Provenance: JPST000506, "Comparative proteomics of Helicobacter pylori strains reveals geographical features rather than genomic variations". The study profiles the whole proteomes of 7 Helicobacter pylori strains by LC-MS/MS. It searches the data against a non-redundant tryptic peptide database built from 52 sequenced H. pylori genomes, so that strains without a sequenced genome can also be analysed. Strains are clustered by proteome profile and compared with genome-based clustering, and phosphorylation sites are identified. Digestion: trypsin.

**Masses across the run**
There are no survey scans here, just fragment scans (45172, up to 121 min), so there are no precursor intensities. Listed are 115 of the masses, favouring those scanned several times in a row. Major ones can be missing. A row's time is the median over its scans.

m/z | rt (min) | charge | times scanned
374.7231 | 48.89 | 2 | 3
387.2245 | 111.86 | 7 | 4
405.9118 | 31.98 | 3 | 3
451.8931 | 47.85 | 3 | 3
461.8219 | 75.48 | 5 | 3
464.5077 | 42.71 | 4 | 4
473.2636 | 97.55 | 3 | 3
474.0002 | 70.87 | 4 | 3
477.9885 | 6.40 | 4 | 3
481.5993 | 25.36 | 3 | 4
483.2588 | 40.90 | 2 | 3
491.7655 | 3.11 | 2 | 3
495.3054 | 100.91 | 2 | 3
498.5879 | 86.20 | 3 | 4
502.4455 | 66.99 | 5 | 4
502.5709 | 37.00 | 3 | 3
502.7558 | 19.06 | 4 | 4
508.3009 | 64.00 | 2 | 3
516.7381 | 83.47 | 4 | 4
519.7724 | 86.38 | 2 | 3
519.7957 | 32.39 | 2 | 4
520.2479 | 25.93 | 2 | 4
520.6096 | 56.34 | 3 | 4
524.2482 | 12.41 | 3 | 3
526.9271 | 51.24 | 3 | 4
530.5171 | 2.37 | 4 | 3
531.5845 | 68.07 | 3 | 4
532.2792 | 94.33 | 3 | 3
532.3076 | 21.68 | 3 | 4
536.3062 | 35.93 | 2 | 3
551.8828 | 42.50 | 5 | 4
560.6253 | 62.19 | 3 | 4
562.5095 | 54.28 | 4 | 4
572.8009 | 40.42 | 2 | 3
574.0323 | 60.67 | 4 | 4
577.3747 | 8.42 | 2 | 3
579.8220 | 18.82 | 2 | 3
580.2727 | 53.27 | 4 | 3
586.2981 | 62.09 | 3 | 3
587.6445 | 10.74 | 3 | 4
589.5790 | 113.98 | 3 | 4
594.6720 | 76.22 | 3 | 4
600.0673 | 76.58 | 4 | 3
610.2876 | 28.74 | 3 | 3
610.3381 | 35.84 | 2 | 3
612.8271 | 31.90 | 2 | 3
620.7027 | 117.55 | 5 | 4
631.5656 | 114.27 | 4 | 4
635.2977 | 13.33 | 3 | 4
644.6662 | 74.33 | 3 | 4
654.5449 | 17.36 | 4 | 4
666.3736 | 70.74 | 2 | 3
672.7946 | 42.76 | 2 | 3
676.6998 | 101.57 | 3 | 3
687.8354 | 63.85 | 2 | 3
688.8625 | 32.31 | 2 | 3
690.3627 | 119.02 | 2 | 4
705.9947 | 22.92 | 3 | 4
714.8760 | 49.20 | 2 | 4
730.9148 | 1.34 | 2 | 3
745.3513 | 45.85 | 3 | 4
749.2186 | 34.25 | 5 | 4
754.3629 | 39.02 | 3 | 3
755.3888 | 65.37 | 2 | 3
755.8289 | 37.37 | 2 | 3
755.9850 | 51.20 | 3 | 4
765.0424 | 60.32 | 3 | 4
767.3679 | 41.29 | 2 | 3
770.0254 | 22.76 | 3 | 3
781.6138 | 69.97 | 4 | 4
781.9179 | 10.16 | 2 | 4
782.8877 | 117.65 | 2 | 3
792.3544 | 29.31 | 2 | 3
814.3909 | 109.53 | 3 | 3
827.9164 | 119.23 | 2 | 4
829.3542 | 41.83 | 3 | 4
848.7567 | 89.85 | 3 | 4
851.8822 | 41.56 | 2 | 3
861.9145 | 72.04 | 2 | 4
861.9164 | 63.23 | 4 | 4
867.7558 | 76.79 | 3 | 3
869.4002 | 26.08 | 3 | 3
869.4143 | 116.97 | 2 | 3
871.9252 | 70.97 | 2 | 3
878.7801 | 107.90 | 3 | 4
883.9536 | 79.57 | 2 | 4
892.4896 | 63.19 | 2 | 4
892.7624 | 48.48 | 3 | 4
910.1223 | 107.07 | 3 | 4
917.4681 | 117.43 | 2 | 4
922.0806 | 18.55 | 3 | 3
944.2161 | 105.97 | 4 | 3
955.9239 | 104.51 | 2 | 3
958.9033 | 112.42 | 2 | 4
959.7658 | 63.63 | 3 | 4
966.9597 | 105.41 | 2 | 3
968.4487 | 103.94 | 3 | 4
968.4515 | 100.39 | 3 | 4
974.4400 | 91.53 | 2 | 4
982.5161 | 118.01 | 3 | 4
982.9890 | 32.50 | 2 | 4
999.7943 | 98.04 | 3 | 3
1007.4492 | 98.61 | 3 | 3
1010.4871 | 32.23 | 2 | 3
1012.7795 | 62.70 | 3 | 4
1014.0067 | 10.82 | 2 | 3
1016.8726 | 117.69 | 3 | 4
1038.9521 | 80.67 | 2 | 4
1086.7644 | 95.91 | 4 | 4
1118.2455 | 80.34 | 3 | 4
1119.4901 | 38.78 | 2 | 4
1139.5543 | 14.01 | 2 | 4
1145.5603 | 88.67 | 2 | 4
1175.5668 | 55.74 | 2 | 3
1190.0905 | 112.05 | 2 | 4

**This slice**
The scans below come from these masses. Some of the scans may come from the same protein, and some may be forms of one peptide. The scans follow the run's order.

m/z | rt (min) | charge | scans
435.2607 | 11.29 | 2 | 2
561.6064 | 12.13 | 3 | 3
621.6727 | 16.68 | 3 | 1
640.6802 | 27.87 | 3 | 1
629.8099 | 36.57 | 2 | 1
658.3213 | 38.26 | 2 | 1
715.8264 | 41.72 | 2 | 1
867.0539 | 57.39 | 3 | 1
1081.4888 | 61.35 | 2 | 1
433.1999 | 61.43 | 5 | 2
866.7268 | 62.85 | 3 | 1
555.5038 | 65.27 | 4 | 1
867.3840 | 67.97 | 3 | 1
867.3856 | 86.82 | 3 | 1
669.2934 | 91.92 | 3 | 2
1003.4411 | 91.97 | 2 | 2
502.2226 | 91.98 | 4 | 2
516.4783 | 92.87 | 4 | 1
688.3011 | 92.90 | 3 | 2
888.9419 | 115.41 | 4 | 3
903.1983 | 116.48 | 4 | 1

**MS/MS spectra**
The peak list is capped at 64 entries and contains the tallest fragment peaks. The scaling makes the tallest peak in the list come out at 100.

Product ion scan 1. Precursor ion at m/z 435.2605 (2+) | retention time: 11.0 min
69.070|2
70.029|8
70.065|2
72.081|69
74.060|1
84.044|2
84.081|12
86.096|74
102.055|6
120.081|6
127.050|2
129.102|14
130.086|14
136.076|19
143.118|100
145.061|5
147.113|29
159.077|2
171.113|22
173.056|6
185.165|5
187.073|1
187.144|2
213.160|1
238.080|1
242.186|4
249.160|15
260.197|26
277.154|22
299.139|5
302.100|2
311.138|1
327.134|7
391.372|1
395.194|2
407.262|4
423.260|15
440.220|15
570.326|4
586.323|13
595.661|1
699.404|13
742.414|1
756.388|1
Shortlist:
* AVIYYLK, high, 99%
From: Putative beta-lactamase HcpE (hcpE, O25021)
Ion assignments:
69.070|2 = unassigned
70.029|8 = unassigned
70.065|2 = unassigned
72.081|69 = immonium V
74.060|1 = unassigned
84.044|2 = unassigned
84.081|12 = immonium K-NH3
86.096|74 = immonium L/I
102.055|6 = unassigned
120.081|6 = unassigned
127.050|2 = unassigned
129.102|14 = y1-H2O
130.086|14 = y1-NH3
136.076|19 = immonium Y
143.118|100 = a2
145.061|5 = unassigned
147.113|29 = y1
159.077|2 = unassigned
171.113|22 = b2
173.056|6 = unassigned
185.165|5 = internal VI-CO
187.073|1 = unassigned
187.144|2 = unassigned
213.160|1 = internal VI
238.080|1 = unassigned
242.186|4 = y2-H2O
249.160|15 = internal IY-CO
260.197|26 = y2
277.154|22 = internal IY
299.139|5 = internal YY-CO
302.100|2 = unassigned
311.138|1 = unassigned
327.134|7 = internal YY
391.372|1 = unassigned
395.194|2 = unassigned
407.262|4 = unassigned
423.260|15 = y3
440.220|15 = internal IYY
570.326|4 = unassigned
586.323|13 = y4
595.661|1 = unassigned
699.404|13 = y5
742.414|1 = unassigned
756.388|1 = unassigned
Further peaks fit a co-eluting peptide: DGEYFIK (2+, m/z 436.21): 173.056 is b2, 302.100 is b3, 407.262 is y3, 570.326 is y4, 756.388 is y6

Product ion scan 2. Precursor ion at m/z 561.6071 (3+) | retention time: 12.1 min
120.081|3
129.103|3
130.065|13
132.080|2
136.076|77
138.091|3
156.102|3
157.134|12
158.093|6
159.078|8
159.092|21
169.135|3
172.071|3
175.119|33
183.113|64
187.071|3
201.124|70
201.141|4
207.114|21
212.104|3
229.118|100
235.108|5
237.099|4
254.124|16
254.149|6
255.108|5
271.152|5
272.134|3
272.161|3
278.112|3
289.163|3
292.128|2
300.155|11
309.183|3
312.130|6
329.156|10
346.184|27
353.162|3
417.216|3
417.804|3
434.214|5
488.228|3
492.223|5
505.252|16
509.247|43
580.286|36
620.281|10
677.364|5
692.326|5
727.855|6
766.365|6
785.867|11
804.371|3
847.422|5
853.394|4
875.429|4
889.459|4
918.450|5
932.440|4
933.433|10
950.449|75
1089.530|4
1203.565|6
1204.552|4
Shortlist:
* LDAYNRPSWAYGNR, high, 99%
From: Hydrogenase 1 small subunit (RGC53_00990, A0AAW8XDC7)
Ion assignments:
120.081|3 = unassigned
129.103|3 = unassigned
130.065|13 = unassigned
132.080|2 = unassigned
136.076|77 = immonium Y
138.091|3 = unassigned
156.102|3 = unassigned
157.134|12 = unassigned
158.093|6 = y1-NH3
159.078|8 = internal DA-CO
159.092|21 = immonium W
169.135|3 = unassigned
172.071|3 = internal GN
175.119|33 = y1
183.113|64 = unassigned
187.071|3 = internal DA
201.124|70 = a2
201.141|4 = unassigned
207.114|21 = internal AY-CO
212.104|3 = unassigned
229.118|100 = b2
235.108|5 = internal AY
237.099|4 = unassigned
254.124|16 = unassigned
254.149|6 = unassigned
255.108|5 = unassigned
271.152|5 = y2-H2O
272.134|3 = y2-NH3
272.161|3 = a3
278.112|3 = internal YN
289.163|3 = y2
292.128|2 = internal AYG
300.155|11 = b3
309.183|3 = unassigned
312.130|6 = unassigned
329.156|10 = y3-NH3
346.184|27 = y3
353.162|3 = unassigned
417.216|3 = unassigned
417.804|3 = unassigned
434.214|5 = internal YNR
488.228|3 = unassigned
492.223|5 = y4-NH3
505.252|16 = internal AYNR
509.247|43 = y4
580.286|36 = y5
620.281|10 = unassigned
677.364|5 = unassigned
692.326|5 = y11^2
727.855|6 = y12^2
766.365|6 = y6
785.867|11 = unassigned
804.371|3 = unassigned
847.422|5 = unassigned
853.394|4 = y7
875.429|4 = unassigned
889.459|4 = unassigned
918.450|5 = unassigned
932.440|4 = y8-H2O
933.433|10 = unassigned
950.449|75 = y8
1089.530|4 = y9-NH3
1203.565|6 = y10-NH3
1204.552|4 = unassigned

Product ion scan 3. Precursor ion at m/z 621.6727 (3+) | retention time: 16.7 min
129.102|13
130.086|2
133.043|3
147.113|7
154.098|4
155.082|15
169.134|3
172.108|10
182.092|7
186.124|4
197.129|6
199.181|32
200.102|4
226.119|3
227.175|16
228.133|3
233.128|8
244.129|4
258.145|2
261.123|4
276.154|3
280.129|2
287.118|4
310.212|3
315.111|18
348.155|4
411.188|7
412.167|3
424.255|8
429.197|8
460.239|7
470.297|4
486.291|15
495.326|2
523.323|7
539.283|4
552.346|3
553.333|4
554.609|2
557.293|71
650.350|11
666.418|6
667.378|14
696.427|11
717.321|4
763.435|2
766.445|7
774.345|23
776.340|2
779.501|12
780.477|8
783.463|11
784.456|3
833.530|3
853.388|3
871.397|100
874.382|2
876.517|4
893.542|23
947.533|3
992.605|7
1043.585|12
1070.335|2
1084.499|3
Shortlist:
* IIDKPVINVPGC[+57.0215]PPSEK, high, 99%
From: Hydrogenase 1 small subunit (RGC53_00990, A0AAW8XDC7)
Ion assignments:
129.102|13 = y1-H2O
130.086|2 = y1-NH3
133.043|3 = immonium C(cam)
147.113|7 = y1
154.098|4 = unassigned
155.082|15 = internal PG
169.134|3 = internal PV-CO
172.108|10 = unassigned
182.092|7 = unassigned
186.124|4 = unassigned
197.129|6 = internal PV
199.181|32 = a2
200.102|4 = unassigned
226.119|3 = unassigned
227.175|16 = b2
228.133|3 = internal IN
233.128|8 = unassigned
244.129|4 = internal DK
258.145|2 = y2-H2O
261.123|4 = unassigned
276.154|3 = y2
280.129|2 = unassigned
287.118|4 = unassigned
310.212|3 = internal PVI
315.111|18 = internal PGC[+57.0215]
348.155|4 = unassigned
411.188|7 = internal PPSE
412.167|3 = internal PGC[+57.0215]P
424.255|8 = internal PVIN
429.197|8 = unassigned
460.239|7 = y4
470.297|4 = b4
486.291|15 = unassigned
495.326|2 = unassigned
523.323|7 = internal PVINV
539.283|4 = y5-H2O
552.346|3 = unassigned
553.333|4 = unassigned
554.609|2 = unassigned
557.293|71 = y5
650.350|11 = unassigned
666.418|6 = b6
667.378|14 = unassigned
696.427|11 = unassigned
717.321|4 = y6
763.435|2 = unassigned
766.445|7 = unassigned
774.345|23 = y7
776.340|2 = unassigned
779.501|12 = b7
780.477|8 = unassigned
783.463|11 = unassigned
784.456|3 = unassigned
833.530|3 = unassigned
853.388|3 = y8-H2O
871.397|100 = y8
874.382|2 = unassigned
876.517|4 = b8-NH3
893.542|23 = b8
947.533|3 = unassigned
992.605|7 = b9
1043.585|12 = unassigned
1070.335|2 = unassigned
1084.499|3 = y10

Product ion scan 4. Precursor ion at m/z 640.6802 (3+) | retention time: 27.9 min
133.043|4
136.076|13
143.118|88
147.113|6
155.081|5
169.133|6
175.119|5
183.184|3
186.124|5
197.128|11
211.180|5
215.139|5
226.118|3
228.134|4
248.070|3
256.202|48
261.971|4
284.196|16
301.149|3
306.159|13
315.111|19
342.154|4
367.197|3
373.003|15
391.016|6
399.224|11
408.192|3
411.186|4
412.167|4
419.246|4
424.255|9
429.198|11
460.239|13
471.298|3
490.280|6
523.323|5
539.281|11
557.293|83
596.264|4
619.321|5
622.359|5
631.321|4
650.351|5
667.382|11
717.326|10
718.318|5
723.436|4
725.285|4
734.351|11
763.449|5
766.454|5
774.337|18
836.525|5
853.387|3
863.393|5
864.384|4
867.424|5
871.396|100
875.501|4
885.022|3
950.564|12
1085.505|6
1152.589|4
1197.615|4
Against scan 3, the neutral mass is about 57.02 Da heavier. The peaks in common include that scan's y1, y4, y5, y6, y7 and y8. Shifted by that mass: scan 3's b2 to 284.196, b6 to 723.436, b7 to 836.525, b8 to 950.564.
Shortlist:
* [+57.0215]-IIDKPVINVPGC[+57.0215]PPSEK, medium, 75%
* other, very low, 25%
From: Hydrogenase 1 small subunit (RGC53_00990, A0AAW8XDC7), if the peptide is right
Ion assignments:
133.043|4 = immonium C(cam)
136.076|13 = unassigned
143.118|88 = a1
147.113|6 = y1
155.081|5 = internal PG
169.133|6 = internal PV-CO
175.119|5 = unassigned
183.184|3 = unassigned
186.124|5 = unassigned
197.128|11 = internal PV
211.180|5 = unassigned
215.139|5 = unassigned
226.118|3 = unassigned
228.134|4 = internal IN
248.070|3 = unassigned
256.202|48 = a2
261.971|4 = unassigned
284.196|16 = b2
301.149|3 = unassigned
306.159|13 = unassigned
315.111|19 = internal PGC[+57.0215]
342.154|4 = unassigned
367.197|3 = unassigned
373.003|15 = unassigned
391.016|6 = unassigned
399.224|11 = b3
408.192|3 = unassigned
411.186|4 = internal PPSE
412.167|4 = internal PGC[+57.0215]P
419.246|4 = unassigned
424.255|9 = internal PVIN
429.198|11 = unassigned
460.239|13 = y4
471.298|3 = unassigned
490.280|6 = unassigned
523.323|5 = internal PVINV
539.281|11 = y5-H2O
557.293|83 = y5
596.264|4 = unassigned
619.321|5 = unassigned
622.359|5 = unassigned
631.321|4 = unassigned
650.351|5 = unassigned
667.382|11 = unassigned
717.326|10 = y6
718.318|5 = unassigned
723.436|4 = b6
725.285|4 = unassigned
734.351|11 = unassigned
763.449|5 = unassigned
766.454|5 = unassigned
774.337|18 = y7
836.525|5 = b7
853.387|3 = y8-H2O
863.393|5 = unassigned
864.384|4 = unassigned
867.424|5 = unassigned
871.396|100 = y8
875.501|4 = unassigned
885.022|3 = unassigned
950.564|12 = b8
1085.505|6 = unassigned
1152.589|4 = unassigned
1197.615|4 = unassigned

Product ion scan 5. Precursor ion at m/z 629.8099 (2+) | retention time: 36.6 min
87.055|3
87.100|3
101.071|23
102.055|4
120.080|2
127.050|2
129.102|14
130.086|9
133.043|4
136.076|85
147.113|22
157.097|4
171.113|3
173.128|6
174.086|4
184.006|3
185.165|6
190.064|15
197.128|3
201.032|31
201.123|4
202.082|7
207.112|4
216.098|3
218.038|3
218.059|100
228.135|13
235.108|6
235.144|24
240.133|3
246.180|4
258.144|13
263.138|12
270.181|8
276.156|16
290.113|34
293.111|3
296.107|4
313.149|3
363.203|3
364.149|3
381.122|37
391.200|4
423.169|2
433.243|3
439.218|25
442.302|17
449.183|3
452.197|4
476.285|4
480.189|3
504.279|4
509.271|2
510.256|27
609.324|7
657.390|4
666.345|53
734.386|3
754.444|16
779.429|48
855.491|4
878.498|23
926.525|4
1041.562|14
Shortlist:
* GC[+57.0215]YVLGVAYEK, high, 99%
From: Putative beta-lactamase HcpE (hcpE, O25021)
Ion assignments:
87.055|3 = unassigned
87.100|3 = unassigned
101.071|23 = unassigned
102.055|4 = immonium E
120.080|2 = unassigned
127.050|2 = unassigned
129.102|14 = y1-H2O
130.086|9 = y1-NH3
133.043|4 = immonium C(cam)
136.076|85 = immonium Y
147.113|22 = y1
157.097|4 = internal GV
171.113|3 = internal LG
173.128|6 = unassigned
174.086|4 = unassigned
184.006|3 = unassigned
185.165|6 = unassigned
190.064|15 = a2
197.128|3 = unassigned
201.032|31 = unassigned
201.123|4 = unassigned
202.082|7 = unassigned
207.112|4 = internal AY-CO
216.098|3 = unassigned
218.038|3 = unassigned
218.059|100 = b2
228.135|13 = internal GVA
235.108|6 = internal AY
235.144|24 = internal YV-CO
240.133|3 = unassigned
246.180|4 = unassigned
258.144|13 = y2-H2O
263.138|12 = internal YV
270.181|8 = internal VLG
276.156|16 = y2
290.113|34 = unassigned
293.111|3 = internal YE
296.107|4 = unassigned
313.149|3 = unassigned
363.203|3 = unassigned
364.149|3 = internal AYE
381.122|37 = b3
391.200|4 = internal GVAY
423.169|2 = internal C[+57.0215]YV
433.243|3 = internal YVLG
439.218|25 = y3
442.302|17 = unassigned
449.183|3 = unassigned
452.197|4 = a4
476.285|4 = unassigned
480.189|3 = b4
504.279|4 = unassigned
509.271|2 = unassigned
510.256|27 = y4
609.324|7 = y5
657.390|4 = unassigned
666.345|53 = y6
734.386|3 = unassigned
754.444|16 = unassigned
779.429|48 = y7
855.491|4 = unassigned
878.498|23 = y8
926.525|4 = unassigned
1041.562|14 = y9
Further peaks fit a co-eluting peptide: NSTGASLESIATPSQPVVK (3+, m/z 629.33): 202.082 is b2, 246.180 is y2, 442.302 is y4, 657.390 is y6, 754.444 is y7, 855.491 is y8, 926.525 is y9

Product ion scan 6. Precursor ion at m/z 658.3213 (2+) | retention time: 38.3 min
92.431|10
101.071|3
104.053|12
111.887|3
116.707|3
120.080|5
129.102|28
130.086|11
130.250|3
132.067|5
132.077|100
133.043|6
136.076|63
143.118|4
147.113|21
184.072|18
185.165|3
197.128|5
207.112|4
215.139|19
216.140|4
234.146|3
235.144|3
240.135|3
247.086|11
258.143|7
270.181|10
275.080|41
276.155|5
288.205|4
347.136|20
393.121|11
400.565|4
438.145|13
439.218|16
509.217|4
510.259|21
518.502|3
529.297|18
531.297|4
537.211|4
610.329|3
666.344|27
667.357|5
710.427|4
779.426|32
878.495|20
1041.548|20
Relative to scan 5, this peptide measures about 57.02 Da heavier. Recurring here: scan 5's y1, y2, y3, y4, y6, y7 and y8. Moved by the same mass: that scan's b2 to 275.080, b3 to 438.145, b4 to 537.211.
Shortlist:
* [+57.0215]-GC[+57.0215]YVLGVAYEK, fairly high, 85%
* other, very low, 15%
From: Putative beta-lactamase HcpE (hcpE, O25021)
Ion assignments:
92.431|10 = unassigned
101.071|3 = unassigned
104.053|12 = unassigned
111.887|3 = unassigned
116.707|3 = unassigned
120.080|5 = unassigned
129.102|28 = y1-H2O
130.086|11 = y1-NH3
130.250|3 = unassigned
132.067|5 = unassigned
132.077|100 = unassigned
133.043|6 = immonium C(cam)
136.076|63 = immonium Y
143.118|4 = unassigned
147.113|21 = y1
184.072|18 = unassigned
185.165|3 = unassigned
197.128|5 = unassigned
207.112|4 = unassigned
215.139|19 = unassigned
216.140|4 = unassigned
234.146|3 = unassigned
235.144|3 = unassigned
240.135|3 = unassigned
247.086|11 = a2
258.143|7 = y2-H2O
270.181|10 = internal VLG
275.080|41 = b2
276.155|5 = y2
288.205|4 = unassigned
347.136|20 = unassigned
393.121|11 = unassigned
400.565|4 = unassigned
438.145|13 = b3
439.218|16 = y3
509.217|4 = a4
510.259|21 = y4
518.502|3 = unassigned
529.297|18 = unassigned
531.297|4 = unassigned
537.211|4 = b4
610.329|3 = unassigned
666.344|27 = y6
667.357|5 = unassigned
710.427|4 = unassigned
779.426|32 = y7
878.495|20 = y8
1041.548|20 = unassigned

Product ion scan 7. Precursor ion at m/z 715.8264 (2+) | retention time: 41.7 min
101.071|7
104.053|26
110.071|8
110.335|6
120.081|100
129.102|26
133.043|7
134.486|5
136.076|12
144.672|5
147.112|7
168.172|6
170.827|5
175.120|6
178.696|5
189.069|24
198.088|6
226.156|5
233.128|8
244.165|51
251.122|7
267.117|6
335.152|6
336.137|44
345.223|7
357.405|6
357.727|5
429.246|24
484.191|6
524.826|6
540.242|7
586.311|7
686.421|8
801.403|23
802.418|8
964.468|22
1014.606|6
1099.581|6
Shortlist:
* MGFMYSQGDAVPK, high, 99%
From: Putative beta-lactamase HcpE (hcpE, O25021)
Ion assignments:
101.071|7 = immonium Q
104.053|26 = immonium M
110.071|8 = unassigned
110.335|6 = unassigned
120.081|100 = immonium F
129.102|26 = y1-H2O
133.043|7 = unassigned
134.486|5 = unassigned
136.076|12 = immonium Y
144.672|5 = unassigned
147.112|7 = y1
168.172|6 = unassigned
170.827|5 = unassigned
175.120|6 = unassigned
178.696|5 = unassigned
189.069|24 = b2
198.088|6 = unassigned
226.156|5 = y2-H2O
233.128|8 = unassigned
244.165|51 = y2
251.122|7 = unassigned
267.117|6 = unassigned
335.152|6 = unassigned
336.137|44 = b3
345.223|7 = unassigned
357.405|6 = unassigned
357.727|5 = unassigned
429.246|24 = unassigned
484.191|6 = unassigned
524.826|6 = unassigned
540.242|7 = unassigned
586.311|7 = y6
686.421|8 = unassigned
801.403|23 = y8
802.418|8 = unassigned
964.468|22 = y9
1014.606|6 = unassigned
1099.581|6 = unassigned

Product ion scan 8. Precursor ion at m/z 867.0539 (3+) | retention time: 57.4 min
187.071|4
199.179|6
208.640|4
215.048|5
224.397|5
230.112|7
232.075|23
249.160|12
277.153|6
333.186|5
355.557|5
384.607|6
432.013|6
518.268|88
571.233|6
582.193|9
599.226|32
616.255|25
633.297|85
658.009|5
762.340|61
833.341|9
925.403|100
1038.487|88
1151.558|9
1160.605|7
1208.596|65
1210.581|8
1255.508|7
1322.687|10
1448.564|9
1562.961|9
Shortlist:
* AC[+57.0215]NNGVSEGC[+57.0215]TQLGIIYEN[+0.9840]GQGTR, fairly high, 90%
From: a variant or close relative of Putative beta-lactamase HcpE (hcpE, O25021)
Ion assignments:
187.071|4 = internal EG
199.179|6 = unassigned
208.640|4 = unassigned
215.048|5 = unassigned
224.397|5 = unassigned
230.112|7 = internal TQ
232.075|23 = b2
249.160|12 = internal IY-CO
277.153|6 = internal IY
333.186|5 = y3
355.557|5 = unassigned
384.607|6 = unassigned
432.013|6 = unassigned
518.268|88 = y5
571.233|6 = unassigned
582.193|9 = unassigned
599.226|32 = b6-NH3
616.255|25 = b6
633.297|85 = y6
658.009|5 = unassigned
762.340|61 = y7
833.341|9 = unassigned
925.403|100 = y8
1038.487|88 = y9
1151.558|9 = y10
1160.605|7 = unassigned
1208.596|65 = y11
1210.581|8 = unassigned
1255.508|7 = unassigned
1322.687|10 = unassigned
1448.564|9 = unassigned
1562.961|9 = unassigned

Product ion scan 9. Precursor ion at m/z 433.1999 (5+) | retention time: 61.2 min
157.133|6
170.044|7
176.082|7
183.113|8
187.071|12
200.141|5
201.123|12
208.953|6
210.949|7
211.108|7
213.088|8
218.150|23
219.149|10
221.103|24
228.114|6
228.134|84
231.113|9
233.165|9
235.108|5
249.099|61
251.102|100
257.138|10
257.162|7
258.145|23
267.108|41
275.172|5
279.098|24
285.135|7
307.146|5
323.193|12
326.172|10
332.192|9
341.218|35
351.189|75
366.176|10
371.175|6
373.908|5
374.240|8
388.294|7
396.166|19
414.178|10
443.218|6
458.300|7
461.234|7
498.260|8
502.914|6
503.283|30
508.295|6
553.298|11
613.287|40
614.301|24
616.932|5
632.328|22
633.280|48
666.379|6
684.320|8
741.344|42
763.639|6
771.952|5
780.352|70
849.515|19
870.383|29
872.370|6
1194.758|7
Shortlist:
* RGHFDAGEFVEHFGDENAK, high, 99%
From: Hydrogenase 1 small subunit (RGC53_00990, A0AAW8XDC7)
Ion assignments:
157.133|6 = unassigned
170.044|7 = unassigned
176.082|7 = unassigned
183.113|8 = unassigned
187.071|12 = unassigned
200.141|5 = y2-H2O
201.123|12 = y2-NH3
208.953|6 = unassigned
210.949|7 = unassigned
211.108|7 = unassigned
213.088|8 = unassigned
218.150|23 = y2
219.149|10 = unassigned
221.103|24 = unassigned
228.114|6 = unassigned
228.134|84 = unassigned
231.113|9 = unassigned
233.165|9 = unassigned
235.108|5 = unassigned
249.099|61 = unassigned
251.102|100 = unassigned
257.138|10 = unassigned
257.162|7 = unassigned
258.145|23 = unassigned
267.108|41 = unassigned
275.172|5 = unassigned
279.098|24 = unassigned
285.135|7 = unassigned
307.146|5 = b5^2
323.193|12 = a3
326.172|10 = unassigned
332.192|9 = y3
341.218|35 = unassigned
351.189|75 = b3
366.176|10 = internal VEH
371.175|6 = b7^2
373.908|5 = unassigned
374.240|8 = unassigned
388.294|7 = unassigned
396.166|19 = internal EHF-H2O
414.178|10 = internal EHF
443.218|6 = unassigned
458.300|7 = unassigned
461.234|7 = y4
498.260|8 = b4
502.914|6 = unassigned
503.283|30 = unassigned
508.295|6 = unassigned
553.298|11 = unassigned
613.287|40 = b5
614.301|24 = unassigned
616.932|5 = unassigned
632.328|22 = unassigned
633.280|48 = y6
666.379|6 = unassigned
684.320|8 = b6
741.344|42 = b7
763.639|6 = unassigned
771.952|5 = unassigned
780.352|70 = y7
849.515|19 = unassigned
870.383|29 = b8
872.370|6 = unassigned
1194.758|7 = unassigned
Further peaks fit a co-eluting peptide: VQIPDLEEVQK (3+, m/z 433.24): 228.134 is b2, 275.172 is y2, 341.218 is b3, 374.240 is y3, 503.283 is y4, 553.298 is b5, 632.328 is y5, 666.379 is b6

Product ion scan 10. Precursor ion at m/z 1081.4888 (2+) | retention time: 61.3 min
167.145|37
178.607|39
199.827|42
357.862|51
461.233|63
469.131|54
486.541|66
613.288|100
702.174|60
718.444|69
Shortlist:
* RGHFDAGEFVEHFGDENAK, low, 60%
* other, low, 40%
From: Hydrogenase 1 small subunit (RGC53_00990, A0AAW8XDC7), if the peptide is right
Ion assignments:
167.145|37 = unassigned
178.607|39 = unassigned
199.827|42 = unassigned
357.862|51 = unassigned
461.233|63 = y4
469.131|54 = unassigned
486.541|66 = unassigned
613.288|100 = b5
702.174|60 = unassigned
718.444|69 = unassigned

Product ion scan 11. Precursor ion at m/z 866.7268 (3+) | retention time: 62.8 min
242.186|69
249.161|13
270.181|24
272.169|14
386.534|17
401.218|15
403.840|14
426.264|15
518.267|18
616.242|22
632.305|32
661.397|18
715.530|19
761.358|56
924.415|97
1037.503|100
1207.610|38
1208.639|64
Compared with scan 8, this peptide measures about 0.98 Da lighter. Recurring here: scan 8's b6 and y5. Moved by the same mass: that scan's y6 to 632.305, y7 to 761.358, y8 to 924.415, y9 to 1037.503, y11 to 1207.610.
Shortlist:
* AC[+57.0215]NNGVSEGC[+57.0215]TQLGIIYENGQGTR, fairly high, 90%
From: a variant or close relative of Putative beta-lactamase HcpE (hcpE, O25021)
Ion assignments:
242.186|69 = unassigned
249.161|13 = unassigned
270.181|24 = unassigned
272.169|14 = unassigned
386.534|17 = unassigned
401.218|15 = unassigned
403.840|14 = unassigned
426.264|15 = unassigned
518.267|18 = y5
616.242|22 = b6
632.305|32 = y6
661.397|18 = unassigned
715.530|19 = unassigned
761.358|56 = y7
924.415|97 = y8
1037.503|100 = y9
1207.610|38 = y11
1208.639|64 = unassigned

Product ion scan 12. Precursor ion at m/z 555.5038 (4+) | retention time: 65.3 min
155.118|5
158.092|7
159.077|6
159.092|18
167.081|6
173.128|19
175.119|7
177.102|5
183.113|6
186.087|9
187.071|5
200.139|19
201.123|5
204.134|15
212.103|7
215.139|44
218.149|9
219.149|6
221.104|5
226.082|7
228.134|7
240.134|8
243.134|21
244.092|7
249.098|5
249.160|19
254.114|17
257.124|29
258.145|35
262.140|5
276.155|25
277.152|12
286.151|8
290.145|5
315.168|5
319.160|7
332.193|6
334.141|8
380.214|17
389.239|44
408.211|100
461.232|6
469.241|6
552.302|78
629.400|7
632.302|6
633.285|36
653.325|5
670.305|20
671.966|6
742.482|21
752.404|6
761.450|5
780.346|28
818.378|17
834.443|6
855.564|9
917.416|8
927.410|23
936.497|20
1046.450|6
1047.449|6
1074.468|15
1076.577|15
Relative to scan 9, the neutral mass is about 57.02 Da heavier. Shared peaks include scan 9's y2, y3, y4, y6 and y7. Moved by the same mass: that scan's b3 to 408.211, b5 to 670.305, b8 to 927.410.
Shortlist:
* [+57.0215]-RGHFDAGEFVEHFGDENAK, medium, 65%
* RGH[+57.0215]FDAGEFVEHFGDENAK, very low, 10%
* other, very low, 25%
These differ only in where the modification sits.
From: Hydrogenase 1 small subunit (RGC53_00990, A0AAW8XDC7), if the peptide is right
Ion assignments for the first candidate:
155.118|5 = unassigned
158.092|7 = unassigned
159.077|6 = unassigned
159.092|18 = unassigned
167.081|6 = unassigned
173.128|19 = unassigned
175.119|7 = unassigned
177.102|5 = unassigned
183.113|6 = unassigned
186.087|9 = unassigned
187.071|5 = unassigned
200.139|19 = y2-H2O
201.123|5 = y2-NH3
204.134|15 = unassigned
212.103|7 = unassigned
215.139|44 = unassigned
218.149|9 = y2
219.149|6 = unassigned
221.104|5 = unassigned
226.082|7 = unassigned
228.134|7 = unassigned
240.134|8 = unassigned
243.134|21 = unassigned
244.092|7 = internal DAG
249.098|5 = unassigned
249.160|19 = unassigned
254.114|17 = unassigned
257.124|29 = unassigned
258.145|35 = unassigned
262.140|5 = unassigned
276.155|25 = unassigned
277.152|12 = unassigned
286.151|8 = unassigned
290.145|5 = unassigned
315.168|5 = y3-NH3
319.160|7 = unassigned
332.193|6 = y3
334.141|8 = internal FDA
380.214|17 = a3
389.239|44 = unassigned
408.211|100 = b3
461.232|6 = y4
469.241|6 = unassigned
552.302|78 = unassigned
629.400|7 = unassigned
632.302|6 = unassigned
633.285|36 = y6
653.325|5 = unassigned
670.305|20 = b5
671.966|6 = unassigned
742.482|21 = unassigned
752.404|6 = unassigned
761.450|5 = unassigned
780.346|28 = y7
818.378|17 = unassigned
834.443|6 = unassigned
855.564|9 = unassigned
917.416|8 = y8
927.410|23 = b8
936.497|20 = unassigned
1046.450|6 = y9
1047.449|6 = y9 isotope
1074.468|15 = b9
1076.577|15 = unassigned

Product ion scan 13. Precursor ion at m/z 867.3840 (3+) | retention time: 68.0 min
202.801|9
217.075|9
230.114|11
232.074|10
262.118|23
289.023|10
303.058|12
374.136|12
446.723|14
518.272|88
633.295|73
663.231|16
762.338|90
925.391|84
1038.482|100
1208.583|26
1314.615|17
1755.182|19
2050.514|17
Shortlist:
* AC[+57.0215]NDGVSEGC[+57.0215]TQLGIIYEN[+0.9840]GQGTR, fairly high, 90%
From: Putative beta-lactamase HcpE (hcpE, O25021)
Ion assignments:
202.801|9 = unassigned
217.075|9 = unassigned
230.114|11 = internal TQ
232.074|10 = b2
262.118|23 = unassigned
289.023|10 = unassigned
303.058|12 = unassigned
374.136|12 = unassigned
446.723|14 = unassigned
518.272|88 = y5
633.295|73 = y6
663.231|16 = unassigned
762.338|90 = y7
925.391|84 = y8
1038.482|100 = y9
1208.583|26 = y11
1314.615|17 = unassigned
1755.182|19 = unassigned
2050.514|17 = unassigned

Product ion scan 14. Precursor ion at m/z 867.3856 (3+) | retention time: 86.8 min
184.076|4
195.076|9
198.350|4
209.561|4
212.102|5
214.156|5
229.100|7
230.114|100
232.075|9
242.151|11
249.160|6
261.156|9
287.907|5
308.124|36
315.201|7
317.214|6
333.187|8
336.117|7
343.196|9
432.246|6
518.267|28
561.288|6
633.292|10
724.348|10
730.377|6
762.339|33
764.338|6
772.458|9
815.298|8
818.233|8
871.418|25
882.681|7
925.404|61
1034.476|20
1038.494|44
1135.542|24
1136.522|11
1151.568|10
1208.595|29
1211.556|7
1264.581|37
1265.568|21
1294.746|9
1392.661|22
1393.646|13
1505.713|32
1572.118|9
Same precursor as scan 13, but 19 min later. Recurring here: that scan's b2, y5, y6, y7, y8, y9 and y11.
Shortlist:
* AC[+57.0215]NDGVSEGC[+57.0215]TQLGIIYEN[+0.9840]GQGTR, fairly high, 90%
From: Putative beta-lactamase HcpE (hcpE, O25021)
Ion assignments:
184.076|4 = unassigned
195.076|9 = unassigned
198.350|4 = unassigned
209.561|4 = unassigned
212.102|5 = unassigned
214.156|5 = unassigned
229.100|7 = unassigned
230.114|100 = unassigned
232.075|9 = b2
242.151|11 = unassigned
249.160|6 = unassigned
261.156|9 = unassigned
287.907|5 = unassigned
308.124|36 = unassigned
315.201|7 = unassigned
317.214|6 = unassigned
333.187|8 = y3
336.117|7 = unassigned
343.196|9 = internal TQL
432.246|6 = unassigned
518.267|28 = y5
561.288|6 = unassigned
633.292|10 = y6
724.348|10 = unassigned
730.377|6 = unassigned
762.339|33 = y7
764.338|6 = unassigned
772.458|9 = unassigned
815.298|8 = b8-H2O
818.233|8 = unassigned
871.418|25 = unassigned
882.681|7 = unassigned
925.404|61 = y8
1034.476|20 = unassigned
1038.494|44 = y9
1135.542|24 = unassigned
1136.522|11 = unassigned
1151.568|10 = y10
1208.595|29 = y11
1211.556|7 = unassigned
1264.581|37 = unassigned
1265.568|21 = unassigned
1294.746|9 = unassigned
1392.661|22 = unassigned
1393.646|13 = unassigned
1505.713|32 = unassigned
1572.118|9 = unassigned

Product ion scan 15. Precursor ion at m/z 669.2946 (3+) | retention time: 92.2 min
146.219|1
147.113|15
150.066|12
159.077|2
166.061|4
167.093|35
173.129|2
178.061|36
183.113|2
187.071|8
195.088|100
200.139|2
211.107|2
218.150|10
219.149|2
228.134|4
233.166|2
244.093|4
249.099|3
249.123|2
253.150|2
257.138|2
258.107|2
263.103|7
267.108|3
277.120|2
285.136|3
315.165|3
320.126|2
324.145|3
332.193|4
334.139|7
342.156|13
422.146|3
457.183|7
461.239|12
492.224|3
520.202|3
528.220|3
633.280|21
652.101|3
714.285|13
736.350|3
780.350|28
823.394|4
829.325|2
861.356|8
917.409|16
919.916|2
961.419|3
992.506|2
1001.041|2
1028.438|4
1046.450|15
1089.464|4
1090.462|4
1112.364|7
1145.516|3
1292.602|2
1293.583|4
Relative to scan 9, this peptide measures about 156.10 Da lighter. Shared peaks include that scan's y2, y3, y4, y6 and y7. Moved by the same mass: that scan's b3 to 195.088 (b2 here), b4 to 342.156 (b3 here), b5 to 457.183 (b4 here), b6 to 528.220 (b5 here), b8 to 714.285 (b7 here).
Shortlist:
* GHFDAGEFVEHFGDENAK, high, 99%
From: Hydrogenase 1 small subunit (RGC53_00990, A0AAW8XDC7)
Ion assignments:
146.219|1 = unassigned
147.113|15 = y1
150.066|12 = unassigned
159.077|2 = internal DA-CO
166.061|4 = unassigned
167.093|35 = a2
173.129|2 = unassigned
178.061|36 = unassigned
183.113|2 = unassigned
187.071|8 = internal DA
195.088|100 = b2
200.139|2 = y2-H2O
211.107|2 = unassigned
218.150|10 = y2
219.149|2 = unassigned
228.134|4 = unassigned
233.166|2 = unassigned
244.093|4 = internal EN
249.099|3 = internal EH-H2O
249.123|2 = internal EF-CO
253.150|2 = unassigned
257.138|2 = internal HF-CO
258.107|2 = internal AGE
263.103|7 = internal FD
267.108|3 = internal EH
277.120|2 = internal EF
285.136|3 = internal HF
315.165|3 = y3-NH3
320.126|2 = internal FGD
324.145|3 = b3-H2O
332.193|4 = y3
334.139|7 = internal FDA
342.156|13 = b3
422.146|3 = unassigned
457.183|7 = b4
461.239|12 = y4
492.224|3 = unassigned
520.202|3 = unassigned
528.220|3 = b5
633.280|21 = y6
652.101|3 = unassigned
714.285|13 = b7
736.350|3 = unassigned
780.350|28 = y7
823.394|4 = unassigned
829.325|2 = unassigned
861.356|8 = b8
917.409|16 = y8
919.916|2 = unassigned
961.419|3 = unassigned
992.506|2 = unassigned
1001.041|2 = unassigned
1028.438|4 = y9-H2O
1046.450|15 = y9
1089.464|4 = b10
1090.462|4 = b10 isotope
1112.364|7 = unassigned
1145.516|3 = y10
1292.602|2 = y11
1293.583|4 = unassigned

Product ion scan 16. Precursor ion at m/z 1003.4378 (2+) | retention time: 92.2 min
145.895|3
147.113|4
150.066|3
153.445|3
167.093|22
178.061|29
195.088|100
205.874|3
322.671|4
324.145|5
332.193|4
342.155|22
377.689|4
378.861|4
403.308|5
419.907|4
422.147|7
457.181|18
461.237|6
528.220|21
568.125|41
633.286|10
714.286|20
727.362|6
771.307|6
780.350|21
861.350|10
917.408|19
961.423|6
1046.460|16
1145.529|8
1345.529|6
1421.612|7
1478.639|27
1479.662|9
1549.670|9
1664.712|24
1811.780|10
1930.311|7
Same neutral mass as scan 15, in a different charge state and at about the same time. Recurring here: that scan's y1, y3, y4, y6, y7, y8, y9 and y10.
Shortlist:
* GHFDAGEFVEHFGDENAK, high, 99%
From: Hydrogenase 1 small subunit (RGC53_00990, A0AAW8XDC7)
Ion assignments:
145.895|3 = unassigned
147.113|4 = y1
150.066|3 = unassigned
153.445|3 = unassigned
167.093|22 = a2
178.061|29 = unassigned
195.088|100 = b2
205.874|3 = unassigned
322.671|4 = unassigned
324.145|5 = b3-H2O
332.193|4 = y3
342.155|22 = b3
377.689|4 = unassigned
378.861|4 = unassigned
403.308|5 = unassigned
419.907|4 = unassigned
422.147|7 = unassigned
457.181|18 = b4
461.237|6 = y4
528.220|21 = b5
568.125|41 = unassigned
633.286|10 = y6
714.286|20 = b7
727.362|6 = unassigned
771.307|6 = unassigned
780.350|21 = y7
861.350|10 = b8
917.408|19 = y8
961.423|6 = unassigned
1046.460|16 = y9
1145.529|8 = y10
1345.529|6 = unassigned
1421.612|7 = unassigned
1478.639|27 = y13
1479.662|9 = unassigned
1549.670|9 = y14
1664.712|24 = y15
1811.780|10 = y16
1930.311|7 = unassigned

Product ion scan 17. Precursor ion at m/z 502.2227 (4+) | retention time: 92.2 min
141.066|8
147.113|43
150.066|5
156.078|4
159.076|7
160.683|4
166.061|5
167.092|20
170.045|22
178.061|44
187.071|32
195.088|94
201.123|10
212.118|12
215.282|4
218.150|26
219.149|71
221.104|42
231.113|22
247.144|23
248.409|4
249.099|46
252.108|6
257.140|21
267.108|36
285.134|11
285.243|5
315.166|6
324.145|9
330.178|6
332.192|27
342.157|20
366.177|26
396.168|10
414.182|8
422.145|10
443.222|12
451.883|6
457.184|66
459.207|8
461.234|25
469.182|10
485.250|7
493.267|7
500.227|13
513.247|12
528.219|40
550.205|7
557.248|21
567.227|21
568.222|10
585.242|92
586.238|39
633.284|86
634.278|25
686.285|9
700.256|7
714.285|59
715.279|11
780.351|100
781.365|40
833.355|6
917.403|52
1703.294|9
Same neutral mass as scan 15, at another charge and at about the same time. Shared peaks include that scan's b7, y1, y2, y3, y4, y6, y7 and y8.
Shortlist:
* GHFDAGEFVEHFGDENAK, high, 99%
From: Hydrogenase 1 small subunit (RGC53_00990, A0AAW8XDC7)
Ion assignments:
141.066|8 = unassigned
147.113|43 = y1
150.066|5 = unassigned
156.078|4 = unassigned
159.076|7 = internal DA-CO
160.683|4 = unassigned
166.061|5 = unassigned
167.092|20 = a2
170.045|22 = unassigned
178.061|44 = unassigned
187.071|32 = internal DA
195.088|94 = b2
201.123|10 = y2-NH3
212.118|12 = unassigned
215.282|4 = unassigned
218.150|26 = y2
219.149|71 = internal FV-CO
221.104|42 = unassigned
231.113|22 = unassigned
247.144|23 = internal FV
248.409|4 = unassigned
249.099|46 = internal EH-H2O
252.108|6 = unassigned
257.140|21 = internal HF-CO
267.108|36 = internal EH
285.134|11 = internal HF
285.243|5 = unassigned
315.166|6 = y3-NH3
324.145|9 = b3-H2O
330.178|6 = unassigned
332.192|27 = y3
342.157|20 = b3
366.177|26 = internal VEH
396.168|10 = unassigned
414.182|8 = unassigned
422.145|10 = unassigned
443.222|12 = y4-H2O
451.883|6 = unassigned
457.184|66 = b4
459.207|8 = y8^2
461.234|25 = y4
469.182|10 = unassigned
485.250|7 = unassigned
493.267|7 = unassigned
500.227|13 = a5
513.247|12 = internal FVEH
528.219|40 = b5
550.205|7 = unassigned
557.248|21 = a6
567.227|21 = b6-H2O
568.222|10 = unassigned
585.242|92 = b6
586.238|39 = unassigned
633.284|86 = y6
634.278|25 = unassigned
686.285|9 = a7
700.256|7 = unassigned
714.285|59 = b7
715.279|11 = unassigned
780.351|100 = y7
781.365|40 = unassigned
833.355|6 = unassigned
917.403|52 = y8
1703.294|9 = unassigned

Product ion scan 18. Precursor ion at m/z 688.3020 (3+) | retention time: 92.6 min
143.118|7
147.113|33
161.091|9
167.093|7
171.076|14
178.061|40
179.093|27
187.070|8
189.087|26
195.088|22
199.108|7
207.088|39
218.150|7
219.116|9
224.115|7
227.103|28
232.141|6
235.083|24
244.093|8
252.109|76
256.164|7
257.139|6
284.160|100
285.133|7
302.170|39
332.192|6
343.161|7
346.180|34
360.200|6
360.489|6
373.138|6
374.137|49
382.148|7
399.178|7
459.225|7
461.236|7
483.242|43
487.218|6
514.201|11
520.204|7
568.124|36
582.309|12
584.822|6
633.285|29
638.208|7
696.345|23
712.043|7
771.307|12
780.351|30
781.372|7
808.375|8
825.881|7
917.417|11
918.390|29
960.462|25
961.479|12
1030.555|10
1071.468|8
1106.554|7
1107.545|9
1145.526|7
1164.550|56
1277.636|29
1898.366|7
Shortlist:
* GH[+57.0215]FDAGEFVEHFGDENAK, low, 40%
* [+57.0215]-GHFDAGEFVEHFGDENAK, very low, 35%
* other, very low, 25%
These differ only in where the modification sits.
From: Hydrogenase 1 small subunit (RGC53_00990, A0AAW8XDC7), if the peptide is right
Ion assignments for the first candidate:
143.118|7 = unassigned
147.113|33 = y1
161.091|9 = unassigned
167.093|7 = unassigned
171.076|14 = unassigned
178.061|40 = unassigned
179.093|27 = unassigned
187.070|8 = unassigned
189.087|26 = unassigned
195.088|22 = unassigned
199.108|7 = unassigned
207.088|39 = unassigned
218.150|7 = y2
219.116|9 = unassigned
224.115|7 = a2
227.103|28 = unassigned
232.141|6 = unassigned
235.083|24 = unassigned
244.093|8 = internal DAG
252.109|76 = b2
256.164|7 = unassigned
257.139|6 = unassigned
284.160|100 = unassigned
285.133|7 = unassigned
302.170|39 = unassigned
332.192|6 = y3
343.161|7 = unassigned
346.180|34 = unassigned
360.200|6 = unassigned
360.489|6 = unassigned
373.138|6 = internal DAGE
374.137|49 = unassigned
382.148|7 = unassigned
399.178|7 = b3
459.225|7 = unassigned
461.236|7 = y4
483.242|43 = unassigned
487.218|6 = unassigned
514.201|11 = b4
520.204|7 = unassigned
568.124|36 = unassigned
582.309|12 = unassigned
584.822|6 = unassigned
633.285|29 = y6
638.208|7 = unassigned
696.345|23 = unassigned
712.043|7 = unassigned
771.307|12 = b7
780.351|30 = y7
781.372|7 = unassigned
808.375|8 = unassigned
825.881|7 = unassigned
917.417|11 = y8
918.390|29 = b8
960.462|25 = unassigned
961.479|12 = unassigned
1030.555|10 = unassigned
1071.468|8 = unassigned
1106.554|7 = unassigned
1107.545|9 = unassigned
1145.526|7 = y10
1164.550|56 = unassigned
1277.636|29 = unassigned
1898.366|7 = unassigned

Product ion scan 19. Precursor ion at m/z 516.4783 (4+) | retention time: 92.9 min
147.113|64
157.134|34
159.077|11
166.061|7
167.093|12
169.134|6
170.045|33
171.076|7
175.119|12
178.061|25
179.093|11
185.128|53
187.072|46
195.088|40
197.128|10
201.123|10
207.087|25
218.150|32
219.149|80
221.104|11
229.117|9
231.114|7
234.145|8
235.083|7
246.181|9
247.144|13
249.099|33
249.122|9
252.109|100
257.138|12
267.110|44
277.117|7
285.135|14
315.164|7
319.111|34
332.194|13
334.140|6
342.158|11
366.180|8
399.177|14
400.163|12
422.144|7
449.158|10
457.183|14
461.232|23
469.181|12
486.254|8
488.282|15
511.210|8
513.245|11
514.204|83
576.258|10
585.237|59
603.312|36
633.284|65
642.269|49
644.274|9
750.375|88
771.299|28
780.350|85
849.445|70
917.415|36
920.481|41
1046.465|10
Against scan 15, this peptide measures about 57.02 Da heavier. The peaks in common include scan 15's y1, y2, y3, y4, y6, y7, y8 and y9. Moved by the same mass: that scan's b2 to 252.109, b3 to 399.177, b4 to 514.204, b5 to 585.237, b7 to 771.299.
Shortlist:
* [+57.0215]-GHFDAGEFVEHFGDENAK, medium, 65%
* GH[+57.0215]FDAGEFVEHFGDENAK, very low, 5%
* other, very low, 30%
These differ only in where the modification sits.
From: Hydrogenase 1 small subunit (RGC53_00990, A0AAW8XDC7), if the peptide is right
Ion assignments for the first candidate:
147.113|64 = y1
157.134|34 = unassigned
159.077|11 = internal DA-CO
166.061|7 = unassigned
167.093|12 = unassigned
169.134|6 = unassigned
170.045|33 = unassigned
171.076|7 = unassigned
175.119|12 = unassigned
178.061|25 = unassigned
179.093|11 = unassigned
185.128|53 = unassigned
187.072|46 = internal DA
195.088|40 = unassigned
197.128|10 = unassigned
201.123|10 = y2-NH3
207.087|25 = unassigned
218.150|32 = y2
219.149|80 = internal FV-CO
221.104|11 = unassigned
229.117|9 = internal VE
231.114|7 = unassigned
234.145|8 = unassigned
235.083|7 = unassigned
246.181|9 = unassigned
247.144|13 = internal FV
249.099|33 = internal EH-H2O
249.122|9 = internal EF-CO
252.109|100 = b2
257.138|12 = internal HF-CO
267.110|44 = internal EH
277.117|7 = internal EF
285.135|14 = internal HF
315.164|7 = y3-NH3
319.111|34 = unassigned
332.194|13 = y3
334.140|6 = internal FDA
342.158|11 = internal HFG
366.180|8 = internal VEH
399.177|14 = b3
400.163|12 = internal HFD
422.144|7 = unassigned
449.158|10 = unassigned
457.183|14 = internal HFGD
461.232|23 = y4
469.181|12 = unassigned
486.254|8 = unassigned
488.282|15 = unassigned
511.210|8 = unassigned
513.245|11 = internal FVEH
514.204|83 = b4
576.258|10 = y5
585.237|59 = b5
603.312|36 = unassigned
633.284|65 = y6
642.269|49 = b6
644.274|9 = unassigned
750.375|88 = unassigned
771.299|28 = b7
780.350|85 = y7
849.445|70 = unassigned
917.415|36 = y8
920.481|41 = unassigned
1046.465|10 = y9

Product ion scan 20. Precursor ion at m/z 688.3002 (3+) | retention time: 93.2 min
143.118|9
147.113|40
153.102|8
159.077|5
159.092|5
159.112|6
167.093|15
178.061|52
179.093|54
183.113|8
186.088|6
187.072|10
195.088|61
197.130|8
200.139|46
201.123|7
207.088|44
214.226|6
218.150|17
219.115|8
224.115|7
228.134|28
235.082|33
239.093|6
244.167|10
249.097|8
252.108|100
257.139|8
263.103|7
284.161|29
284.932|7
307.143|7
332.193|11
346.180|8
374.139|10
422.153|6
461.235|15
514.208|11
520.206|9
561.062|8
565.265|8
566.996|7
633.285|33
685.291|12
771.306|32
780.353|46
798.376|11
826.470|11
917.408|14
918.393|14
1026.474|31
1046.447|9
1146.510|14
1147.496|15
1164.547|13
Relative to scan 15, this peptide measures about 57.02 Da heavier. Recurring here: that scan's y1, y2, y3, y4, y6, y7, y8 and y9. Shifted by that mass: scan 15's b2 to 252.108, b4 to 514.208, b7 to 771.306.
Shortlist:
* [+57.0215]-GHFDAGEFVEHFGDENAK, low, 55%
* GH[+57.0215]FDAGEFVEHFGDENAK, very low, 15%
* other, very low, 30%
These differ only in where the modification sits.
From: Hydrogenase 1 small subunit (RGC53_00990, A0AAW8XDC7), if the peptide is right
Ion assignments for the first candidate:
143.118|9 = unassigned
147.113|40 = y1
153.102|8 = unassigned
159.077|5 = unassigned
159.092|5 = unassigned
159.112|6 = unassigned
167.093|15 = unassigned
178.061|52 = unassigned
179.093|54 = unassigned
183.113|8 = unassigned
186.088|6 = unassigned
187.072|10 = unassigned
195.088|61 = unassigned
197.130|8 = unassigned
200.139|46 = y2-H2O
201.123|7 = y2-NH3
207.088|44 = unassigned
214.226|6 = unassigned
218.150|17 = y2
219.115|8 = unassigned
224.115|7 = a2
228.134|28 = unassigned
235.082|33 = unassigned
239.093|6 = unassigned
244.167|10 = unassigned
249.097|8 = unassigned
252.108|100 = b2
257.139|8 = unassigned
263.103|7 = unassigned
284.161|29 = unassigned
284.932|7 = unassigned
307.143|7 = unassigned
332.193|11 = y3
346.180|8 = unassigned
374.139|10 = unassigned
422.153|6 = unassigned
461.235|15 = y4
514.208|11 = b4
520.206|9 = unassigned
561.062|8 = unassigned
565.265|8 = unassigned
566.996|7 = unassigned
633.285|33 = y6
685.291|12 = unassigned
771.306|32 = b7
780.353|46 = y7
798.376|11 = unassigned
826.470|11 = unassigned
917.408|14 = y8
918.393|14 = unassigned
1026.474|31 = unassigned
1046.447|9 = y9
1146.510|14 = unassigned
1147.496|15 = unassigned
1164.547|13 = unassigned

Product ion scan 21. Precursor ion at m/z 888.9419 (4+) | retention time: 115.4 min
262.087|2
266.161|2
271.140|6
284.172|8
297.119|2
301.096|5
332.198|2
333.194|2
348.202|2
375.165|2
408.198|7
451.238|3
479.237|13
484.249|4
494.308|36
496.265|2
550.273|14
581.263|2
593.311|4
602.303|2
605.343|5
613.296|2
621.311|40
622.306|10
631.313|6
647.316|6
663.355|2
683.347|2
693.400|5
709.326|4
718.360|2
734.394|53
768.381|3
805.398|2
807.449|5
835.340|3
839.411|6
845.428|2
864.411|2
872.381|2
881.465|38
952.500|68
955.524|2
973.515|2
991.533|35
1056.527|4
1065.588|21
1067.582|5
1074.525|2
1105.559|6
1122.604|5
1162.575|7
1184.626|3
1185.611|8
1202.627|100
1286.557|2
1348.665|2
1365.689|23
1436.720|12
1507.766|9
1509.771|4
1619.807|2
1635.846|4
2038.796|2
Shortlist:
* AAQHAAAIFAIGTC[+57.0215]SSFGGVQAAYPNPSNAQPLHK, high, 99%
From: Hydrogenase 1 small subunit (RGC53_00990, A0AAW8XDC7)
Ion assignments:
262.087|2 = internal TC[+57.0215]
266.161|2 = y2-H2O
271.140|6 = b3
284.172|8 = y2
297.119|2 = unassigned
301.096|5 = unassigned
332.198|2 = internal AIF
333.194|2 = unassigned
348.202|2 = internal PLH
375.165|2 = internal YPN
408.198|7 = b4
451.238|3 = a5
479.237|13 = b5
484.249|4 = unassigned
494.308|36 = y4
496.265|2 = y9^2
550.273|14 = b6
581.263|2 = unassigned
593.311|4 = a7
602.303|2 = unassigned
605.343|5 = y5-NH3
613.296|2 = unassigned
621.311|40 = b7
622.306|10 = unassigned
631.313|6 = unassigned
647.316|6 = unassigned
663.355|2 = unassigned
683.347|2 = y12^2
693.400|5 = y6
709.326|4 = unassigned
718.360|2 = unassigned
734.394|53 = b8
768.381|3 = unassigned
805.398|2 = unassigned
807.449|5 = y7
835.340|3 = unassigned
839.411|6 = unassigned
845.428|2 = unassigned
864.411|2 = unassigned
872.381|2 = unassigned
881.465|38 = b9
952.500|68 = b10
955.524|2 = unassigned
973.515|2 = y9-H2O
991.533|35 = y9
1056.527|4 = unassigned
1065.588|21 = b11
1067.582|5 = unassigned
1074.525|2 = unassigned
1105.559|6 = unassigned
1122.604|5 = b12
1162.575|7 = unassigned
1184.626|3 = y11-H2O
1185.611|8 = y11-NH3
1202.627|100 = y11
1286.557|2 = unassigned
1348.665|2 = y12-NH3
1365.689|23 = y12
1436.720|12 = y13
1507.766|9 = y14
1509.771|4 = unassigned
1619.807|2 = unassigned
1635.846|4 = unassigned
2038.796|2 = unassigned

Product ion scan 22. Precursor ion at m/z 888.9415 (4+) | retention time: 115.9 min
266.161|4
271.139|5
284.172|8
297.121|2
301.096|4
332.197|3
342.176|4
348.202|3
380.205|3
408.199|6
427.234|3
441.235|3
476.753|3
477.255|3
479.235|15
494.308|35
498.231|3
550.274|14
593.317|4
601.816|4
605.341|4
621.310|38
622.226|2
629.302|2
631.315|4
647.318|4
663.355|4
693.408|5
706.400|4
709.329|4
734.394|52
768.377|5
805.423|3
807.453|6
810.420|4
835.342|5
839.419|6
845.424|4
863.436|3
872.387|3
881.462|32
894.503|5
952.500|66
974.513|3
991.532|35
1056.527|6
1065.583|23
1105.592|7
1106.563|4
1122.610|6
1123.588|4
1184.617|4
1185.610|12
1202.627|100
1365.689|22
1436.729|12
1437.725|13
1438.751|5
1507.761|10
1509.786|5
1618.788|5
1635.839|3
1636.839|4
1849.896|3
The same precursor as scan 21. The peaks in common include that scan's y4, y6, y7, y9, y11, y12, y13 and y14.
Shortlist:
* AAQHAAAIFAIGTC[+57.0215]SSFGGVQAAYPNPSNAQPLHK, high, 99%
From: Hydrogenase 1 small subunit (RGC53_00990, A0AAW8XDC7)
Ion assignments:
266.161|4 = y2-H2O
271.139|5 = b3
284.172|8 = y2
297.121|2 = unassigned
301.096|4 = unassigned
332.197|3 = internal AIF
342.176|4 = internal GGVQ
348.202|3 = internal PLH
380.205|3 = a4
408.199|6 = b4
427.234|3 = unassigned
441.235|3 = b9^2
476.753|3 = b10^2
477.255|3 = b10^2 isotope
479.235|15 = b5
494.308|35 = y4
498.231|3 = internal PSNAQ
550.274|14 = b6
593.317|4 = a7
601.816|4 = y11^2
605.341|4 = y5-NH3
621.310|38 = b7
622.226|2 = unassigned
629.302|2 = unassigned
631.315|4 = unassigned
647.318|4 = unassigned
663.355|4 = unassigned
693.408|5 = y6
706.400|4 = a8
709.329|4 = unassigned
734.394|52 = b8
768.377|5 = unassigned
805.423|3 = unassigned
807.453|6 = y7
810.420|4 = unassigned
835.342|5 = unassigned
839.419|6 = unassigned
845.424|4 = unassigned
863.436|3 = unassigned
872.387|3 = unassigned
881.462|32 = b9
894.503|5 = unassigned
952.500|66 = b10
974.513|3 = y9-NH3
991.532|35 = y9
1056.527|6 = unassigned
1065.583|23 = b11
1105.592|7 = unassigned
1106.563|4 = unassigned
1122.610|6 = b12
1123.588|4 = unassigned
1184.617|4 = y11-H2O
1185.610|12 = y11-NH3
1202.627|100 = y11
1365.689|22 = y12
1436.729|12 = y13
1437.725|13 = y13 isotope
1438.751|5 = unassigned
1507.761|10 = y14
1509.786|5 = unassigned
1618.788|5 = y15-NH3
1635.839|3 = unassigned
1636.839|4 = unassigned
1849.896|3 = unassigned

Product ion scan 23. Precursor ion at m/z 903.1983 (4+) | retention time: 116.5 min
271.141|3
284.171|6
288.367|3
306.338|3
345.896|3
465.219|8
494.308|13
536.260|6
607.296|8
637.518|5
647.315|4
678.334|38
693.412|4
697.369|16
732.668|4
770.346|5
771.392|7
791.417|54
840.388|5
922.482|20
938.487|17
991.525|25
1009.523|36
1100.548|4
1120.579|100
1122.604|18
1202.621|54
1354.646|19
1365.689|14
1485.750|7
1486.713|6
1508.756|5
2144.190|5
Shortlist:
* AAQH[+57.0215]AAAIFAIGTC[+57.0215]SSFGGVQAAYPNPSNAQPLHK, very low, 30%
* [+57.0215]-AAQHAAAIFAIGTC[+57.0215]SSFGGVQAAYPNPSNAQPLHK, very low, 10%
* other, low, 60%
These differ only in where the modification sits.
From: Hydrogenase 1 small subunit (RGC53_00990, A0AAW8XDC7), if the peptide is right
Ion assignments for the first candidate:
271.141|3 = b3
284.171|6 = y2
288.367|3 = unassigned
306.338|3 = unassigned
345.896|3 = unassigned
465.219|8 = b4
494.308|13 = y4
536.260|6 = b5
607.296|8 = b6
637.518|5 = unassigned
647.315|4 = unassigned
678.334|38 = b7
693.412|4 = y6
697.369|16 = unassigned
732.668|4 = unassigned
770.346|5 = unassigned
771.392|7 = unassigned
791.417|54 = b8
840.388|5 = unassigned
922.482|20 = unassigned
938.487|17 = b9
991.525|25 = y9
1009.523|36 = b10
1100.548|4 = unassigned
1120.579|100 = unassigned
1122.604|18 = b11
1202.621|54 = y11
1354.646|19 = unassigned
1365.689|14 = y12
1485.750|7 = unassigned
1486.713|6 = unassigned
1508.756|5 = unassigned
2144.190|5 = unassigned

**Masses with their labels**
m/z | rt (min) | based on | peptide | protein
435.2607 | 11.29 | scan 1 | AVIYYLK | hcpE
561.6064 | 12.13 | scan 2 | LDAYNRPSWAYGNR | Hydrogenase 1 small subunit (A0AAW8XDC7)
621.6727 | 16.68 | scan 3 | IIDKPVINVPGC[+57.0215]PPSEK | Hydrogenase 1 small subunit (A0AAW8XDC7)
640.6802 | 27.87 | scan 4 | [+57.0215]-IIDKPVINVPGC[+57.0215]PPSEK (uncertain) | Hydrogenase 1 small subunit (A0AAW8XDC7), if the peptide is right
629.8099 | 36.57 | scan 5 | GC[+57.0215]YVLGVAYEK | hcpE
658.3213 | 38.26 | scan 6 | [+57.0215]-GC[+57.0215]YVLGVAYEK | hcpE
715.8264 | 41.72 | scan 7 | MGFMYSQGDAVPK | hcpE
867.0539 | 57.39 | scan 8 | AC[+57.0215]NNGVSEGC[+57.0215]TQLGIIYEN[+0.9840]GQGTR | a variant or close relative of hcpE
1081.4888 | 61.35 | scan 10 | RGHFDAGEFVEHFGDENAK (uncertain) | Hydrogenase 1 small subunit (A0AAW8XDC7), if the peptide is right
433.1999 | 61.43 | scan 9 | RGHFDAGEFVEHFGDENAK | Hydrogenase 1 small subunit (A0AAW8XDC7)
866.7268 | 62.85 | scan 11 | AC[+57.0215]NNGVSEGC[+57.0215]TQLGIIYENGQGTR | a variant or close relative of hcpE
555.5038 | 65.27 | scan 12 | [+57.0215]-RGHFDAGEFVEHFGDENAK (uncertain) | Hydrogenase 1 small subunit (A0AAW8XDC7), if the peptide is right
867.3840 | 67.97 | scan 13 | AC[+57.0215]NDGVSEGC[+57.0215]TQLGIIYEN[+0.9840]GQGTR | hcpE
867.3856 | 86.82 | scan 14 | AC[+57.0215]NDGVSEGC[+57.0215]TQLGIIYEN[+0.9840]GQGTR | hcpE
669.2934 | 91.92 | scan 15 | GHFDAGEFVEHFGDENAK | Hydrogenase 1 small subunit (A0AAW8XDC7)
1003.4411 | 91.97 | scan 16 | GHFDAGEFVEHFGDENAK | Hydrogenase 1 small subunit (A0AAW8XDC7)
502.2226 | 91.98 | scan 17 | GHFDAGEFVEHFGDENAK | Hydrogenase 1 small subunit (A0AAW8XDC7)
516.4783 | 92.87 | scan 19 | [+57.0215]-GHFDAGEFVEHFGDENAK (uncertain) | Hydrogenase 1 small subunit (A0AAW8XDC7), if the peptide is right
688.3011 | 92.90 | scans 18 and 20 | [+57.0215]-GHFDAGEFVEHFGDENAK (uncertain) | Hydrogenase 1 small subunit (A0AAW8XDC7), if the peptide is right
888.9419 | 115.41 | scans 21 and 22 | AAQHAAAIFAIGTC[+57.0215]SSFGGVQAAYPNPSNAQPLHK | Hydrogenase 1 small subunit (A0AAW8XDC7)
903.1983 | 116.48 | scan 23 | AAQH[+57.0215]AAAIFAIGTC[+57.0215]SSFGGVQAAYPNPSNAQPLHK (only a guess) | Hydrogenase 1 small subunit (A0AAW8XDC7), if the peptide is right

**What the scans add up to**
- Scans 1, 5, 6, 7, 8, 11, 13 and 14: 5 peptides of Putative beta-lactamase HcpE (hcpE, O25021) or of its close relatives.
- Scans 2, 3, 9, 15, 16, 17, 21 and 22: 5 peptides of Hydrogenase 1 small subunit (RGC53_00990, A0AAW8XDC7). These scans cover residues 172-223, 241-254 and 262-280 of its 384 residues. Scans 4, 10, 12, 18, 19, 20 and 23 may belong here too.